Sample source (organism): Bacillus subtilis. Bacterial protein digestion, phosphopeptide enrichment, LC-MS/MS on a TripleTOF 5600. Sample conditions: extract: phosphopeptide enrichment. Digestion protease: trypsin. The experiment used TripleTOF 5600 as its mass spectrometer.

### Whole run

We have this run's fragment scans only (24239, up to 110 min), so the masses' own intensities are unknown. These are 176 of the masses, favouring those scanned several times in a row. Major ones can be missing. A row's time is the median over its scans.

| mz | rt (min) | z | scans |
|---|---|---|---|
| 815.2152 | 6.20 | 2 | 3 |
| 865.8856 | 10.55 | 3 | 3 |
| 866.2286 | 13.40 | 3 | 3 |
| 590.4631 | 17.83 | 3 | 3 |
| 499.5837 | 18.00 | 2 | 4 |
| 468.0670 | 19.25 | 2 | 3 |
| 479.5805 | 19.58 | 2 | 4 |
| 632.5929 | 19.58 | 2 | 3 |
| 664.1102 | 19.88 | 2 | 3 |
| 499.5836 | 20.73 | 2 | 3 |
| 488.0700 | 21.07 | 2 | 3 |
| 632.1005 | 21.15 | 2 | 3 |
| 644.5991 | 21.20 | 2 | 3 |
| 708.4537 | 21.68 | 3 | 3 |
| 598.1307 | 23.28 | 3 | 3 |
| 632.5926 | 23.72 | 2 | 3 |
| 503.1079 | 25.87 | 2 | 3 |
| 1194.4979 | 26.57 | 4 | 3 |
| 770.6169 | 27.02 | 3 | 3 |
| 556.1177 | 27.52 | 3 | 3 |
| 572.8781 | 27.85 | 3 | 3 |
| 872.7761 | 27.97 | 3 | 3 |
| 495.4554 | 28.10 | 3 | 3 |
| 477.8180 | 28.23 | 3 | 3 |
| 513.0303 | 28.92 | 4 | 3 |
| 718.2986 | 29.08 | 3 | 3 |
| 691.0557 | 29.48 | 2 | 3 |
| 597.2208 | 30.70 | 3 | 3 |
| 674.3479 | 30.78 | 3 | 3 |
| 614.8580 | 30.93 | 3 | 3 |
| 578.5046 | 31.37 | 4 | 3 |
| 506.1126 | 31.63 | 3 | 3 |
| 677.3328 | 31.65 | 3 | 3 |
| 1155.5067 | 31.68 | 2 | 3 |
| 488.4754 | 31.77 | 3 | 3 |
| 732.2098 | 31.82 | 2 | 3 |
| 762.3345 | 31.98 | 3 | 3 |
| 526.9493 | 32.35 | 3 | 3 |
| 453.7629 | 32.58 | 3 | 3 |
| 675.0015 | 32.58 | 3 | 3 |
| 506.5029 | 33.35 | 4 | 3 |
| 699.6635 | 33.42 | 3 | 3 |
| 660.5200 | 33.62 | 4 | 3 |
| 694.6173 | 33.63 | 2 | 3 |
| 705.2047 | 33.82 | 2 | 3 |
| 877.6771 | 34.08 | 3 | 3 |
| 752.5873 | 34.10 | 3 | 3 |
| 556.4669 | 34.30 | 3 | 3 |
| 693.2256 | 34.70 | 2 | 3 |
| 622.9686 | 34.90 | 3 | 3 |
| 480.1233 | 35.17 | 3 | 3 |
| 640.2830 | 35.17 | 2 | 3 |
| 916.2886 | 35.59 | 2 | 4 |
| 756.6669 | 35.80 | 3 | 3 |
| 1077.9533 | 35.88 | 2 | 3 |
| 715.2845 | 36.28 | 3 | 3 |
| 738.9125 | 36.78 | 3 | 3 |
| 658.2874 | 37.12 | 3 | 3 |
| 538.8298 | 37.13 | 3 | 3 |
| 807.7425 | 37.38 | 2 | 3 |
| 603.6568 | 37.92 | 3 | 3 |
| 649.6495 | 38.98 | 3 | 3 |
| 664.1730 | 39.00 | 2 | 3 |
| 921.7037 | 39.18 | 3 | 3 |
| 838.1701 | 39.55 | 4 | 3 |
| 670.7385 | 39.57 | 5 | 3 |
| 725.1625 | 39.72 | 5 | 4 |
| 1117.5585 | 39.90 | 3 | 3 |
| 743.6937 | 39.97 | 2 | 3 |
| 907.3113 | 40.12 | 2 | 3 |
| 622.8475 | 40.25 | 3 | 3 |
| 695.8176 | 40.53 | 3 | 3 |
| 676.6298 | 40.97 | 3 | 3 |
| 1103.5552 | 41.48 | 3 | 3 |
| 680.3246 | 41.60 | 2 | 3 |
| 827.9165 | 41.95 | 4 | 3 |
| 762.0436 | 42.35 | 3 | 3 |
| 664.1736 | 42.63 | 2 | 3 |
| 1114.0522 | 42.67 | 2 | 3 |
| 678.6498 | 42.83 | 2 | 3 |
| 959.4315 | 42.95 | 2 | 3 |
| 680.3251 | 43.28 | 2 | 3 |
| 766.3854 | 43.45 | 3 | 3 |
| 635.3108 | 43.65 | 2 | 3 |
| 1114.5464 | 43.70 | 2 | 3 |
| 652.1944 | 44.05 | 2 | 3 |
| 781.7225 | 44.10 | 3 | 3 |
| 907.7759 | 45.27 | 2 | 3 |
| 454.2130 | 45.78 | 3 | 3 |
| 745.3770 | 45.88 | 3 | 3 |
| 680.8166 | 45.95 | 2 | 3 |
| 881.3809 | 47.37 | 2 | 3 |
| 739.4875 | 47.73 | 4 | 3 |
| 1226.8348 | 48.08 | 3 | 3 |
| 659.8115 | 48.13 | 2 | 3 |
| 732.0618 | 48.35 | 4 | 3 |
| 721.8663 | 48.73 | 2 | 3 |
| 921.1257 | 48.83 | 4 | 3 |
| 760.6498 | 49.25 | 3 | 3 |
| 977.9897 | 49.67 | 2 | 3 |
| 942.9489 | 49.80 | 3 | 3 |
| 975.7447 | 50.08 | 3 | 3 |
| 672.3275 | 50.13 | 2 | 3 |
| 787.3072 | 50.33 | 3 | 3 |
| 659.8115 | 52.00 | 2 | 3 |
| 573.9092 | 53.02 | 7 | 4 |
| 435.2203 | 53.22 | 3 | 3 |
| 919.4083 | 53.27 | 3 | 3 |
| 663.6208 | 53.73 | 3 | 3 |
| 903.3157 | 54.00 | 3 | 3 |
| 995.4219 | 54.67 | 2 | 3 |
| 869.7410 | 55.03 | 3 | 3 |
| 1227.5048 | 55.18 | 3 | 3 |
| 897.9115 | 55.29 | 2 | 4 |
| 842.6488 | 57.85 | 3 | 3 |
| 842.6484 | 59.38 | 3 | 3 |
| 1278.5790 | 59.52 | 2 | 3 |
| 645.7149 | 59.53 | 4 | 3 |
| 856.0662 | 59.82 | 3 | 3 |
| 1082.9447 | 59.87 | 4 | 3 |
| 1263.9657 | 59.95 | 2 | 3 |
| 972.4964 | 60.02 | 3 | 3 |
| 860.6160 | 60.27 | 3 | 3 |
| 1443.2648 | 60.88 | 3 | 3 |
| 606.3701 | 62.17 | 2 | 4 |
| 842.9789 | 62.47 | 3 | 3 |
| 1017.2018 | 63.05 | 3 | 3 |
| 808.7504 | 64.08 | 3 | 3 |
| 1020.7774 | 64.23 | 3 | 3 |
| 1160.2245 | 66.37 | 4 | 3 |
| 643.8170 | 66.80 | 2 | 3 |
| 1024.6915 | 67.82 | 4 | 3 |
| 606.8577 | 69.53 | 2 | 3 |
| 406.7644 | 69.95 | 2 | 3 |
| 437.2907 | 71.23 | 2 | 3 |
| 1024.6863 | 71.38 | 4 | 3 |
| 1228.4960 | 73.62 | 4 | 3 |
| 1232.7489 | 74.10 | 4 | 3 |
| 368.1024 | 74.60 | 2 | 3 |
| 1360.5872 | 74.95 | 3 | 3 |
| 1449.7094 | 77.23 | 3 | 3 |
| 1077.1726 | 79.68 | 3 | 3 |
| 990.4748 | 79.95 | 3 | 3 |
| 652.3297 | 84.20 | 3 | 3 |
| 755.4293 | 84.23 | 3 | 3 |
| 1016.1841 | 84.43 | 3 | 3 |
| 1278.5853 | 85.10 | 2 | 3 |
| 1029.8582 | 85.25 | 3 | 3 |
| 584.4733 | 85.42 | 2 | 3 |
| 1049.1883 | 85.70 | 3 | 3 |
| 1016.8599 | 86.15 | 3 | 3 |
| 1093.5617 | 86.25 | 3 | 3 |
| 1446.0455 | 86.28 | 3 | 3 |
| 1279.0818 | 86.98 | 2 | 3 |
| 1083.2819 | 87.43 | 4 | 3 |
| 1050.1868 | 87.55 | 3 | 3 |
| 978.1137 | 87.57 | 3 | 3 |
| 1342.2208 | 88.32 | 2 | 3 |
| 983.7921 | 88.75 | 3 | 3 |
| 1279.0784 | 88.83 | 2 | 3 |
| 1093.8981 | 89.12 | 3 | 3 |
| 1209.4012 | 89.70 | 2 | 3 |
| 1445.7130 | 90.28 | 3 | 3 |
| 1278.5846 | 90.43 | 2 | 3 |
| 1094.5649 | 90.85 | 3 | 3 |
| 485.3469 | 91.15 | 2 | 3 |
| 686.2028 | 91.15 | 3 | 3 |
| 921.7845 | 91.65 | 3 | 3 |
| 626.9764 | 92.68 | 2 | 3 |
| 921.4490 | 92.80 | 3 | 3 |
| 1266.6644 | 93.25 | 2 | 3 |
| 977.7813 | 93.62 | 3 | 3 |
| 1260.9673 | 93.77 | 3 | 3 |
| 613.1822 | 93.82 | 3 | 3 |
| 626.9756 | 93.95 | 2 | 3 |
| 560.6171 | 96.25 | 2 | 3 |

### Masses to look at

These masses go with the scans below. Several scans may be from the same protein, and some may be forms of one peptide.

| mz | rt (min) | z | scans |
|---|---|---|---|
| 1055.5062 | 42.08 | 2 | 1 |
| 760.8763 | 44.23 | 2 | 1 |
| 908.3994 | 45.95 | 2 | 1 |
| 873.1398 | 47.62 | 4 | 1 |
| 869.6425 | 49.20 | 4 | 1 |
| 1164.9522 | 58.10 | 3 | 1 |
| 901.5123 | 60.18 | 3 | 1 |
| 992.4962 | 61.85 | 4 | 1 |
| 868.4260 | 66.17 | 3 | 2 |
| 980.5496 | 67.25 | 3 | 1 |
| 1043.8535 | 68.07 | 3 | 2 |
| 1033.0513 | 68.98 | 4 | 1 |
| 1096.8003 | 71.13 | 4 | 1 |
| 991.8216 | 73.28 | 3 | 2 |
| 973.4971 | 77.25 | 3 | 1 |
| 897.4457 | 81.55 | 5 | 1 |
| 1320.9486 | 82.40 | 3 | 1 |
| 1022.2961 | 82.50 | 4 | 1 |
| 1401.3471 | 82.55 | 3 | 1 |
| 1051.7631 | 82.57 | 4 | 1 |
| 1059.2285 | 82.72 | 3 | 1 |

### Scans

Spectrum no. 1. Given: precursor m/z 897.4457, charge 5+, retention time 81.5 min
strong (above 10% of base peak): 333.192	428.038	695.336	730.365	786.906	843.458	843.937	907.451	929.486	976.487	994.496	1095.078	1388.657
Call: IVNEETNEELIRYDLAEDFSIETAIIAGELYRHNGEWK at M+3
ID confidence: outside chance, 35%
Alternative assignments: IVN[Deamidated]EETNEELIRYDLAEDFSIETAIIAGELYRHNGEWK at M+2 (outside chance, 10%); IVNEETN[Deamidated]EELIRYDLAEDFSIETAIIAGELYRHNGEWK at M+2 (outside chance, 10%); another sequence or form (uncertain, 45%)
The extra dalton could be deamidation or an isotope peak.
Matched peaks (first sequence):
- 333.192: y2
- 730.365: y12^2+
- 786.906: y13^2+
- 843.458: y14^2+
- 907.451: b15-H2O^2+
- 929.486: y16^2+
- 1388.657: y11

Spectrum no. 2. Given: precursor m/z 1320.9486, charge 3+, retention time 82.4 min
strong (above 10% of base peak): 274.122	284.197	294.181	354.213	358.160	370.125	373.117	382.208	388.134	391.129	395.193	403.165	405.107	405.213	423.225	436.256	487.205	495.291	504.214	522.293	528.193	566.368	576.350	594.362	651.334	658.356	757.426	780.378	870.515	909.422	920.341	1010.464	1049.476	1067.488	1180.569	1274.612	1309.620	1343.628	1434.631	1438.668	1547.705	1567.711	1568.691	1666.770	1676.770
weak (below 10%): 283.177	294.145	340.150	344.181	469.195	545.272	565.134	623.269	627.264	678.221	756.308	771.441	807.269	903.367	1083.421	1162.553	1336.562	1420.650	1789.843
Call: LVAGPGVYIC[Carbamidomethyl]DEC[Carbamidomethyl]IELC[Carbamidomethyl]TEIVEEELGTEEEVEFK at M+2
ID confidence: secure, 99%
Matched peaks:
- 274.122: internal IC[Carbamidomethyl]
- 284.197: b3
- 294.181: y2
- 340.150: internal VEE-H2O
- 344.181: internal TEI
- 358.160: internal VEE
- 370.125: internal EEE-H2O
- 373.117: internal C[Carbamidomethyl]TE-H2O
- 388.134: internal EEE
- 391.129: internal C[Carbamidomethyl]TE
- 403.165: internal EC[Carbamidomethyl]I
- 405.107: internal C[Carbamidomethyl]DE
- 405.213: y3-H2O
- 423.225: y3
- 487.205: internal VEEE
- 495.291: b6
- 504.214: internal ELC[Carbamidomethyl]T
- 522.293: y4
- 566.368: a7
- 576.350: b7-H2O
- 594.362: b7
- 651.334: y5
- 757.426: b8
- 780.378: y6
- 870.515: b9
- 909.422: y7
- 1010.464: y8
- 1049.476: y9-H2O
- 1067.488: y9
- 1162.553: y10-H2O
- 1180.569: y10
- 1274.612: b12
- 1309.620: y11
- 1420.650: y12-H2O
- 1434.631: b13
- 1438.668: y12
- 1547.705: b14
- 1567.711: y13
- 1666.770: y14
- 1676.770: b15
- 1789.843: b16

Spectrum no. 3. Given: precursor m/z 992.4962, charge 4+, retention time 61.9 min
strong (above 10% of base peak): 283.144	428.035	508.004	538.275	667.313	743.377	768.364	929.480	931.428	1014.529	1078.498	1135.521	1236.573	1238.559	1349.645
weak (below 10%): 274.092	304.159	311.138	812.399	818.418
Call: VSSWLKEAGHTAAFIHTKENVFYLTGFYTEPHER at M+1
ID confidence: favoured, 80%
Alternative assignments: VSSWLKEAGHTAAFIHTKEN[Deamidated]VFYLTGFYTEPHER (outside chance, 10%)
The extra dalton could be deamidation or an isotope peak.
Matched peaks (first sequence):
- 283.144: internal FY-CO
- 304.159: y2
- 311.138: internal FY
- 538.275: y4
- 667.313: y5
- 743.377: b14^2+
- 768.364: y6
- 931.428: y7
- 1078.498: y8
- 1135.521: y9
- 1236.573: y10
- 1349.645: y11

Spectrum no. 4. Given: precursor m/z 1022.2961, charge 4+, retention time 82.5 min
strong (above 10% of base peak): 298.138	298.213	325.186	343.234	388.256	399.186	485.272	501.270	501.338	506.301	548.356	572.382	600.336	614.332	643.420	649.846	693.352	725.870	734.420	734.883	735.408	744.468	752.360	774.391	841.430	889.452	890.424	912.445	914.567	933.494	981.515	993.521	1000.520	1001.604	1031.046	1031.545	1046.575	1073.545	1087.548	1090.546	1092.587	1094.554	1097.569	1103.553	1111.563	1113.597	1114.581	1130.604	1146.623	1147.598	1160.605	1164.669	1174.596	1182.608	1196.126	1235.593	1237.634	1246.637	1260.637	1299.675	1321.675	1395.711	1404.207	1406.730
Call: ALILHADHELNASTFTARVC[Carbamidomethyl]VATLSDIYSGITAAIGALK at M+2
ID confidence: secure, 99%
Matched peaks:
- 298.213: b3
- 388.256: y4
- 501.338: y5
- 548.356: b5
- 572.382: y6
- 614.332: b11^2+
- 643.420: y7
- 649.846: b12^2+
- 693.352: b13^2+
- 734.420: b7
- 734.883: b14-H2O^2+
- 744.468: y8
- 914.567: y10
- 981.515: b18^2+
- 1000.520: b9
- 1001.604: y11
- 1031.046: b19^2+
- 1031.545: b19^2+ isotope
- 1113.597: b10
- 1160.605: b21^2+
- 1164.669: y12
- 1196.126: b22^2+
- 1237.634: b23-H2O^2+
- 1246.637: b23^2+
- 1395.711: b26-NH3^2+
- 1404.207: b26^2+

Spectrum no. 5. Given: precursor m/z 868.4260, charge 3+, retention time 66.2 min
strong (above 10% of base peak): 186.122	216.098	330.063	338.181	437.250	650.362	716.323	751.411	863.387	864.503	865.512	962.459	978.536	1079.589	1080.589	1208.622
Call: M[Oxidation]LGHNFFVFTNAETNLTNVVYR
ID confidence: secure, 98%
Matched peaks:
- 216.098: internal TN
- 338.181: y2
- 437.250: y3
- 650.362: y5
- 716.323: b6
- 751.411: y6
- 863.387: b7
- 864.503: y7
- 962.459: b8
- 978.536: y8
- 1079.589: y9
- 1080.589: y9 isotope
- 1208.622: y10

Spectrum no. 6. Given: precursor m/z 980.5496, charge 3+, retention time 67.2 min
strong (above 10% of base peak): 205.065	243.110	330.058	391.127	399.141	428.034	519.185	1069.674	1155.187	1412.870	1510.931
Call: M[Oxidation]GGEQITVQNLEIVKVDAERNLLLIK
ID confidence: uncertain, 60%
Alternative assignments: another sequence or form (uncertain, 40%)
Matched peaks:
- 205.065: b2
- 243.110: internal QN
- 391.127: b4
- 519.185: b5
- 1069.674: y9
- 1510.931: y13

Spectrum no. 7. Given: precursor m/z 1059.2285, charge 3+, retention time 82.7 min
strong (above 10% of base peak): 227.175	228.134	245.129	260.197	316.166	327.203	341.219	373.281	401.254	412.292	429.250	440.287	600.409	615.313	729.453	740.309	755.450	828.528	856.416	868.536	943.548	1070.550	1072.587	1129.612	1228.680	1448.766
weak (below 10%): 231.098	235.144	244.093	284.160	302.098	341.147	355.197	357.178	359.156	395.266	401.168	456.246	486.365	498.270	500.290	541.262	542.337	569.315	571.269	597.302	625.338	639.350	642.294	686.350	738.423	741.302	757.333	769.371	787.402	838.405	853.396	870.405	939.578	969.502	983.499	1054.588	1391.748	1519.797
Call: ILNVPFAIADATSLTEAGYVGEDVENILLK
ID confidence: secure, 99%
Matched peaks:
- 227.175: b2
- 228.134: internal LN
- 231.098: internal TE
- 244.093: internal EN
- 245.129: internal PF
- 260.197: y2
- 302.098: internal GED
- 316.166: internal PFA
- 327.203: internal LNV
- 341.219: b3
- 357.178: internal ENI
- 359.156: internal ADAT
- 373.281: y3
- 401.168: internal VGED
- 412.292: a4
- 429.250: internal PFAI
- 440.287: b4
- 456.246: internal VENI
- 486.365: y4
- 500.290: internal PFAIA
- 600.409: y5
- 615.313: internal PFAIAD
- 729.453: y6
- 738.423: b7-NH3
- 755.450: b7
- 868.536: b8
- 943.548: y8
- 1054.588: b10
- 1072.587: y9
- 1129.612: y10
- 1228.680: y11
- 1391.748: y12
- 1448.766: y13
- 1519.797: y14

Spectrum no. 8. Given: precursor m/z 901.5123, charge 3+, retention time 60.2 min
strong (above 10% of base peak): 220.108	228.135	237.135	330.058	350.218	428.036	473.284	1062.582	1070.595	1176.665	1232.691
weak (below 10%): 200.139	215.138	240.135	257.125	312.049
Call: VHINILEIKRADLDAQLVADNIAR at M+2
ID confidence: uncertain, 60%
Alternative assignments: another sequence or form (uncertain, 40%)
Matched peaks:
- 200.139: internal IN-CO
- 228.135: internal IN
- 237.135: b2
- 350.218: b3
- 473.284: y4
- 1062.582: y19^2+
- 1070.595: y10
- 1232.691: y22^2+

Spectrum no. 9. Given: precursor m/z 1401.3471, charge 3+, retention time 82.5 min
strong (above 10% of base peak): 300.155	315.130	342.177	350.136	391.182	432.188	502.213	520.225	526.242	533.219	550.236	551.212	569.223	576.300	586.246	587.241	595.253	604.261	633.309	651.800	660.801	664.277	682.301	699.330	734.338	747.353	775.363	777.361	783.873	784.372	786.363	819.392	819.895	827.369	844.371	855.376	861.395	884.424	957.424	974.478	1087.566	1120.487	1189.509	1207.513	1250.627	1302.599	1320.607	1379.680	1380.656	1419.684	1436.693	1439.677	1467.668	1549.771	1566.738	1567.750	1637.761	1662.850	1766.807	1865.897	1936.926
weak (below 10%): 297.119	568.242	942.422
Call: HQPYPYGNYSIFVAEVASTTNEALLGEYLLNNLEDEK
ID confidence: secure, 99%
Matched peaks:
- 297.119: internal NEA-H2O
- 300.155: internal VAE
- 315.130: internal NEA
- 342.177: internal LNN
- 350.136: internal GEY
- 391.182: y3
- 432.188: internal PYGN
- 502.213: y4-H2O
- 520.225: y4
- 526.242: b4
- 595.253: b10-H2O^2+
- 604.261: b10^2+
- 633.309: y5
- 651.800: b11-H2O^2+
- 660.801: b11^2+
- 734.338: b12^2+
- 747.353: y6
- 775.363: b13-NH3^2+
- 783.873: b13^2+
- 784.372: b13^2+ isotope
- 786.363: b6
- 819.392: b14^2+
- 819.895: b14^2+ isotope
- 844.371: y7-NH3
- 861.395: y7
- 957.424: b8
- 974.478: y8
- 1087.566: y9
- 1120.487: b9
- 1189.509: b10-H2O
- 1207.513: b10
- 1250.627: y10
- 1302.599: b11-H2O
- 1320.607: b11
- 1379.680: y11
- 1436.693: y12
- 1439.677: a12
- 1467.668: b12
- 1549.771: y13
- 1566.738: b13
- 1567.750: b13 isotope
- 1637.761: b14
- 1662.850: y14
- 1766.807: b15
- 1865.897: b16
- 1936.926: b17

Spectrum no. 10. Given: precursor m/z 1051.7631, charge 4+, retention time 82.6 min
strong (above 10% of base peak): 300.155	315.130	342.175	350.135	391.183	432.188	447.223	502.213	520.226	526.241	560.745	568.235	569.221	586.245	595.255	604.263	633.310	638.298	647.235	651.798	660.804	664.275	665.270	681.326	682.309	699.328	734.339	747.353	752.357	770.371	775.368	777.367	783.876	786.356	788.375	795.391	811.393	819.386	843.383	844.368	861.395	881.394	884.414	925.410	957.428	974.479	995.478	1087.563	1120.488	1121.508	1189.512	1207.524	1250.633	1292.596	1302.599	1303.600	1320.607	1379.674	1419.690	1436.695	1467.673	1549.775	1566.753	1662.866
Call: HQPYPYGNYSIFVAEVASTTNEALLGEYLLNNLEDEK at M+2
ID confidence: probable, 85%
Alternative assignments: HQPYPYGNYSIFVAEVASTTN[Deamidated]EALLGEYLLNNLEDEK at M+1 (outside chance, 10%)
The extra dalton could be deamidation or an isotope peak.
Matched peaks (first sequence):
- 300.155: internal VAE
- 315.130: internal NEA
- 342.175: internal LNN
- 350.135: internal GEY
- 391.183: y3
- 432.188: internal PYGN
- 447.223: internal FVAE
- 502.213: y4-H2O
- 520.226: y4
- 526.241: b4
- 560.745: b9^2+
- 595.255: b10-H2O^2+
- 604.263: b10^2+
- 633.310: y5
- 651.798: b11-H2O^2+
- 660.804: b11^2+
- 681.326: y11-H2O^2+
- 734.339: b12^2+
- 747.353: y6
- 775.368: b13-NH3^2+
- 783.876: b13^2+
- 786.356: b6
- 819.386: b14^2+
- 843.383: b7
- 844.368: y7-NH3
- 861.395: y7
- 957.428: b8
- 974.479: y8
- 1087.563: y9
- 1120.488: b9
- 1189.512: b10-H2O
- 1207.524: b10
- 1250.633: y10
- 1302.599: b11-H2O
- 1303.600: b11-H2O isotope
- 1320.607: b11
- 1379.674: y11
- 1436.695: y12
- 1467.673: b12
- 1549.775: y13
- 1566.753: b13
- 1662.866: y14

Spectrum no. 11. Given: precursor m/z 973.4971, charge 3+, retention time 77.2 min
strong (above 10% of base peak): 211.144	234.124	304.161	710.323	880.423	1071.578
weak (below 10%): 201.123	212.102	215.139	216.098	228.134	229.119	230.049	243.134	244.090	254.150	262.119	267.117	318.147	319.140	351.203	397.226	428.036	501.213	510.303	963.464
Call: LPIWIADYVLASYGTGAVM[Oxidation]AVPGHDER at M+1
ID confidence: uncertain, 60%
Alternative assignments: another sequence or form (uncertain, 40%)
Matched peaks:
- 211.144: b2
- 216.098: internal GTG
- 228.134: internal GAV
- 254.150: internal VPG
- 304.161: y2
- 318.147: internal AVM[Oxidation]
- 397.226: internal PIW
- 510.303: b4
- 710.323: y6
- 880.423: y8
- 963.464: y9-CH4SO
- 1071.578: b9

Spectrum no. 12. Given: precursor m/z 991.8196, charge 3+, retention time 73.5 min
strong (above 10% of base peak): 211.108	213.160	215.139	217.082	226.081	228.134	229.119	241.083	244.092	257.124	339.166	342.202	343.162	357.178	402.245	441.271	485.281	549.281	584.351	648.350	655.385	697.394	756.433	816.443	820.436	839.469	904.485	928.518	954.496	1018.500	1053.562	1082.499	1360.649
Call: LVEVQQTSAMLTTFNEVDM[Oxidation]TAVM[Oxidation]NLR
ID confidence: probable, 90%
Matched peaks:
- 213.160: b2
- 339.166: internal EVQ-H2O
- 342.202: b3
- 343.162: internal NEV
- 357.178: internal EVQ
- 402.245: y3
- 441.271: b4
- 485.281: y4-CH4SO
- 549.281: y4
- 584.351: y5-CH4SO
- 648.350: y5
- 655.385: y6-CH4SO
- 697.394: b6
- 756.433: y7-CH4SO
- 820.436: y7
- 1018.500: y9-CH4SO
- 1082.499: y9
- 1360.649: y12-CH4SO

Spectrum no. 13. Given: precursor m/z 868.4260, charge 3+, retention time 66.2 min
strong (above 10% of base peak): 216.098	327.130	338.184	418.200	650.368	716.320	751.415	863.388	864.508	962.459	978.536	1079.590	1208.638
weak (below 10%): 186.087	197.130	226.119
The same precursor as scan 5 and at about the same time. Shared peaks include scan 5's b8, y2, y5, y6, y7, y8, y9 and y10.
Call: M[Oxidation]LGHNFFVFTNAETNLTNVVYR
ID confidence: probable, 90%
Matched peaks:
- 186.087: internal NA
- 197.130: b2-CH4SO
- 216.098: internal TN
- 338.184: y2
- 650.368: y5
- 716.320: b6
- 751.415: y6
- 863.388: b7
- 864.508: y7
- 962.459: b8
- 978.536: y8
- 1079.590: y9
- 1208.638: y10

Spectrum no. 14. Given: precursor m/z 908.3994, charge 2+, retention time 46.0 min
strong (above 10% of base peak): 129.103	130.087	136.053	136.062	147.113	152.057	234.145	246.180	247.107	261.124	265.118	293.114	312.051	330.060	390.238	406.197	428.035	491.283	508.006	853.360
Call: EYLITGGNDPYDEDSK
ID confidence: probable, 90%
Matched peaks:
- 129.103: y1-H2O
- 130.087: y1-NH3
- 147.113: y1
- 234.145: y2
- 261.124: internal PY
- 265.118: a2
- 293.114: b2
- 390.238: internal YLI
- 406.197: b3
- 853.360: y7

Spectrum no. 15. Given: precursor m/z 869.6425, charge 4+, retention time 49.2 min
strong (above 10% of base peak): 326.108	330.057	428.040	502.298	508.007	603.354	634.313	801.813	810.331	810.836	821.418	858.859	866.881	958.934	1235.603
Call: NNNAMDDQGHGTHVAGIIAAQSDN[Deamidated]GYSMTGLNAK at M+2
ID confidence: uncertain, 55%
Alternative assignments: another sequence or form (uncertain, 45%)
Matched peaks:
- 326.108: b3-NH3
- 502.298: y5
- 603.354: y6
- 801.813: b16-NH3^2+
- 810.331: b16^2+
- 810.836: b16^2+ isotope
- 821.418: y8
- 866.881: b17^2+
- 958.934: b19^2+

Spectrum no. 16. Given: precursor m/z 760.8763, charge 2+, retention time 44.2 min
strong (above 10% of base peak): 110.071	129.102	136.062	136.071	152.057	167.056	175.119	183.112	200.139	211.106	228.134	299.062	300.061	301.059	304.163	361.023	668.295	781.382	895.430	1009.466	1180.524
Call: LNIGNNNLSNYER
ID confidence: secure, 99%
Matched peaks:
- 175.119: y1
- 200.139: a2
- 211.106: b2-NH3
- 228.134: b2
- 304.163: y2
- 668.295: y5
- 781.382: y6
- 895.430: y7
- 1009.466: y8
- 1180.524: y10

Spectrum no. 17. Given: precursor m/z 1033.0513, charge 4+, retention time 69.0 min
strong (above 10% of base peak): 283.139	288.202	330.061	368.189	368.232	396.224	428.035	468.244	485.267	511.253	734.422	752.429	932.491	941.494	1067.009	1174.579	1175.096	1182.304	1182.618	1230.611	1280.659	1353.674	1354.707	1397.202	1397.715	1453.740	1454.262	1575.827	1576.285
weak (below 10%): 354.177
Call: VNLSAVPANIDKISFVITIHDAEARSQNFGQVSNAFVR at M+1
ID confidence: uncertain, 55%
Alternative assignments: another sequence or form (uncertain, 45%)
Matched peaks:
- 283.139: internal PAN
- 396.224: b4-H2O
- 468.244: b5-NH3
- 485.267: b5
- 734.422: b8-H2O
- 752.429: b8
- 1067.009: y19^2+
- 1182.304: y32^3+
- 1230.611: y22^2+
- 1353.674: y24^2+
- 1397.202: y25^2+
- 1397.715: y25^2+ isotope
- 1453.740: y13

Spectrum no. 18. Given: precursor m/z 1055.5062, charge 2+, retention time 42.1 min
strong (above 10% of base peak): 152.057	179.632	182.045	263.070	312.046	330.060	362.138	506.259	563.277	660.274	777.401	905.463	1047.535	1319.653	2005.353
Call: DM[Oxidation]VSQTIAGGSAAGATIGGTNSK
ID confidence: probable, 90%
Matched peaks:
- 263.070: b2
- 362.138: b3
- 506.259: y5
- 563.277: y6
- 660.274: b6-H2O
- 777.401: y8
- 905.463: y10
- 1047.535: y12
- 1319.653: y16

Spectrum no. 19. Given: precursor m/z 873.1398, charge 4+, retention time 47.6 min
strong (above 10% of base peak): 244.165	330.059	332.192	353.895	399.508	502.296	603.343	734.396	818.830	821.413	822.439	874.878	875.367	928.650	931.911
Call: N[Deamidated]NNAM[Oxidation]DDQGHGTHVAGIIAAQSDNGYSMTGLNAK
ID confidence: outside chance, 20%
Alternative assignments: NN[Deamidated]NAM[Oxidation]DDQGHGTHVAGIIAAQSDNGYSMTGLNAK (outside chance, 15%); NNN[Deamidated]AM[Oxidation]DDQGHGTHVAGIIAAQSDNGYSMTGLNAK (outside chance, 15%); another sequence or form (uncertain, 50%)
The doubt is over which residue is modified.
Matched peaks (first sequence):
- 332.192: y3
- 502.296: y5
- 603.343: y6
- 734.396: y7
- 818.830: b16^2+
- 821.413: y8
- 875.367: b17^2+
- 931.911: b18^2+

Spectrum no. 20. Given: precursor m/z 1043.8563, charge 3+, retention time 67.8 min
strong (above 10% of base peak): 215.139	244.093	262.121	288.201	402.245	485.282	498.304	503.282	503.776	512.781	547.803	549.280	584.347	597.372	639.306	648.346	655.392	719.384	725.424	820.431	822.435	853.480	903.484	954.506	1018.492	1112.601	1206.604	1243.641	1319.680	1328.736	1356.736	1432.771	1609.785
Relative to scan 12, the neutral mass is about 156.11 Da heavier. Shared peaks include scan 12's y3, y4, y5 and y7. Shifted by that mass: that scan's b3 to 498.304 (b4 here), b4 to 597.372 (b5 here).
Call: RLVEVQQTSAMLTTFNEVDM[Oxidation]TAVM[Oxidation]NLR
ID confidence: secure, 99%
Matched peaks:
- 215.139: internal LT
- 244.093: internal NE
- 288.201: y2
- 402.245: y3
- 485.282: y4-CH4SO
- 498.304: b4
- 547.803: b10-H2O^2+
- 549.280: y4
- 584.347: y5-CH4SO
- 597.372: b5
- 648.346: y5
- 719.384: y6
- 725.424: b6
- 820.431: y7
- 853.480: b7
- 1018.492: y9-CH4SO
- 1112.601: b10
- 1243.641: b11
- 1328.736: a12
- 1356.736: b12

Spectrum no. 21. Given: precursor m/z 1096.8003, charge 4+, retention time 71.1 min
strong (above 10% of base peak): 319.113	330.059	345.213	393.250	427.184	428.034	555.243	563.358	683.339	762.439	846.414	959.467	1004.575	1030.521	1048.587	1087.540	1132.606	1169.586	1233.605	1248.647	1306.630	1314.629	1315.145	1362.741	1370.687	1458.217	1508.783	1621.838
Call: LGIPEAEQKYLAGVSAQYESEVVYHN[Deamidated]MKEDLEAQGIVFK
ID confidence: outside chance, 25%
Alternative assignments: LGIPEAEQKYLAGVSAQYESEVVYHNMKEDLEAQGIVFK at M+1 (outside chance, 15%); another sequence or form (uncertain, 60%)
The extra dalton could be deamidation or an isotope peak.
Matched peaks (first sequence):
- 393.250: y3
- 427.184: internal PEAE
- 555.243: internal PEAEQ
- 563.358: y5
- 683.339: internal PEAEQK
- 762.439: y7
- 1004.575: y9
- 1233.605: y21^2+
- 1248.647: y11
- 1306.630: y22-NH3^2+
- 1315.145: y22^2+
- 1458.217: y25^2+

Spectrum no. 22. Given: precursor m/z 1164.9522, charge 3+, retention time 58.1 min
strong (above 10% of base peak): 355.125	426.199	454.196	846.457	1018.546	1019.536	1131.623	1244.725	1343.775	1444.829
Call: QADGVFKLVTNEETHYSKTVIITAGNGAFKPR at M+1
ID confidence: uncertain, 55%
Alternative assignments: another sequence or form (uncertain, 45%)
Matched peaks:
- 355.125: b4-NH3
- 454.196: b5-NH3
- 846.457: y8
- 1018.546: y10
- 1131.623: y11
- 1244.725: y12
- 1343.775: y13
- 1444.829: y14

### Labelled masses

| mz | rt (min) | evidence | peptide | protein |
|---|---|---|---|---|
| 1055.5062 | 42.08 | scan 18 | DM[Oxidation]VSQTIAGGSAAGATIGGTNSK | flgG |
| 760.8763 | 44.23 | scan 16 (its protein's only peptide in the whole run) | LNIGNNNLSNYER | immR (rests on one peptide) |
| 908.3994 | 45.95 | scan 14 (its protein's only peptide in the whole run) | EYLITGGNDPYDEDSK | yorF (rests on one peptide) |
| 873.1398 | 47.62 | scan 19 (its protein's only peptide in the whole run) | N[Deamidated]NNAM[Oxidation]DDQGHGTHVAGIIAAQSDNGYSMTGLNAK (only a guess) | wprA, if the peptide is right (rests on one peptide) |
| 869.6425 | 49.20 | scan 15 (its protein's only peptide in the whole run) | NNNAMDDQGHGTHVAGIIAAQSDN[Deamidated]GYSMTGLNAK at M+2 (uncertain) | wprA, if the peptide is right (rests on one peptide) |
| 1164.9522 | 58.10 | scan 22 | QADGVFKLVTNEETHYSKTVIITAGNGAFKPR at M+1 (uncertain) | yumC, if the peptide is right |
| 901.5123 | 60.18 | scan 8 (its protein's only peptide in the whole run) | VHINILEIKRADLDAQLVADNIAR at M+2 (uncertain) | rpsC, if the peptide is right (rests on one peptide) |
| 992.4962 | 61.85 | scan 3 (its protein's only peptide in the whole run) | VSSWLKEAGHTAAFIHTKENVFYLTGFYTEPHER at M+1 (uncertain) | ykvY (rests on one peptide) |
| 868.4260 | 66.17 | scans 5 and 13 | M[Oxidation]LGHNFFVFTNAETNLTNVVYR | yvyD |
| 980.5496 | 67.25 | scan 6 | M[Oxidation]GGEQITVQNLEIVKVDAERNLLLIK (uncertain) | rplC, if the peptide is right |
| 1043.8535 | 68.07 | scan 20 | RLVEVQQTSAMLTTFNEVDM[Oxidation]TAVM[Oxidation]NLR | odhB |
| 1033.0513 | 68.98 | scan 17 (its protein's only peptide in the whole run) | VNLSAVPANIDKISFVITIHDAEARSQNFGQVSNAFVR at M+1 (uncertain) | yceD, if the peptide is right (rests on one peptide) |
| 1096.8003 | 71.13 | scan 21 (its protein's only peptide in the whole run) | LGIPEAEQKYLAGVSAQYESEVVYHN[Deamidated]MKEDLEAQGIVFK (only a guess) | sufB, if the peptide is right (rests on one peptide) |
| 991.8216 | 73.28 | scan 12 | LVEVQQTSAMLTTFNEVDM[Oxidation]TAVM[Oxidation]NLR | odhB |
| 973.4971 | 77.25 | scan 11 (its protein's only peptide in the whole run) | LPIWIADYVLASYGTGAVM[Oxidation]AVPGHDER at M+1 (uncertain) | leuS, if the peptide is right (rests on one peptide) |
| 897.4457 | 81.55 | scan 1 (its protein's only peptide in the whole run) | IVNEETNEELIRYDLAEDFSIETAIIAGELYRHNGEWK at M+3 (only a guess) | yceD, if the peptide is right (rests on one peptide) |
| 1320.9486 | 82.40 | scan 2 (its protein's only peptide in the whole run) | LVAGPGVYIC[Carbamidomethyl]DEC[Carbamidomethyl]IELC[Carbamidomethyl]TEIVEEELGTEEEVEFK at M+2 | clpX (rests on one peptide) |
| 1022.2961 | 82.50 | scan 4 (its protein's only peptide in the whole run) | ALILHADHELNASTFTARVC[Carbamidomethyl]VATLSDIYSGITAAIGALK at M+2 | citZ (rests on one peptide) |
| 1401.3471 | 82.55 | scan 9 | HQPYPYGNYSIFVAEVASTTNEALLGEYLLNNLEDEK | pepF |
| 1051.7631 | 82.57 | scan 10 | HQPYPYGNYSIFVAEVASTTNEALLGEYLLNNLEDEK at M+2 | pepF |
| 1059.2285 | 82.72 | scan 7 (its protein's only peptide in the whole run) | ILNVPFAIADATSLTEAGYVGEDVENILLK | clpX (rests on one peptide) |

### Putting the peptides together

- Scans 2 and 7: 2 peptides of ATP-dependent Clp protease ATP-binding subunit ClpX (clpX, P50866). These scans cover residues 26-59 and 132-161 of its 420 residues.
- Scans 12 and 20: 2 peptides of Dihydrolipoyllysine-residue succinyltransferase component of 2-oxoglutarate dehydrogenase complex (odhB, P16263). These scans cover residues 202-228 of its 417 residues.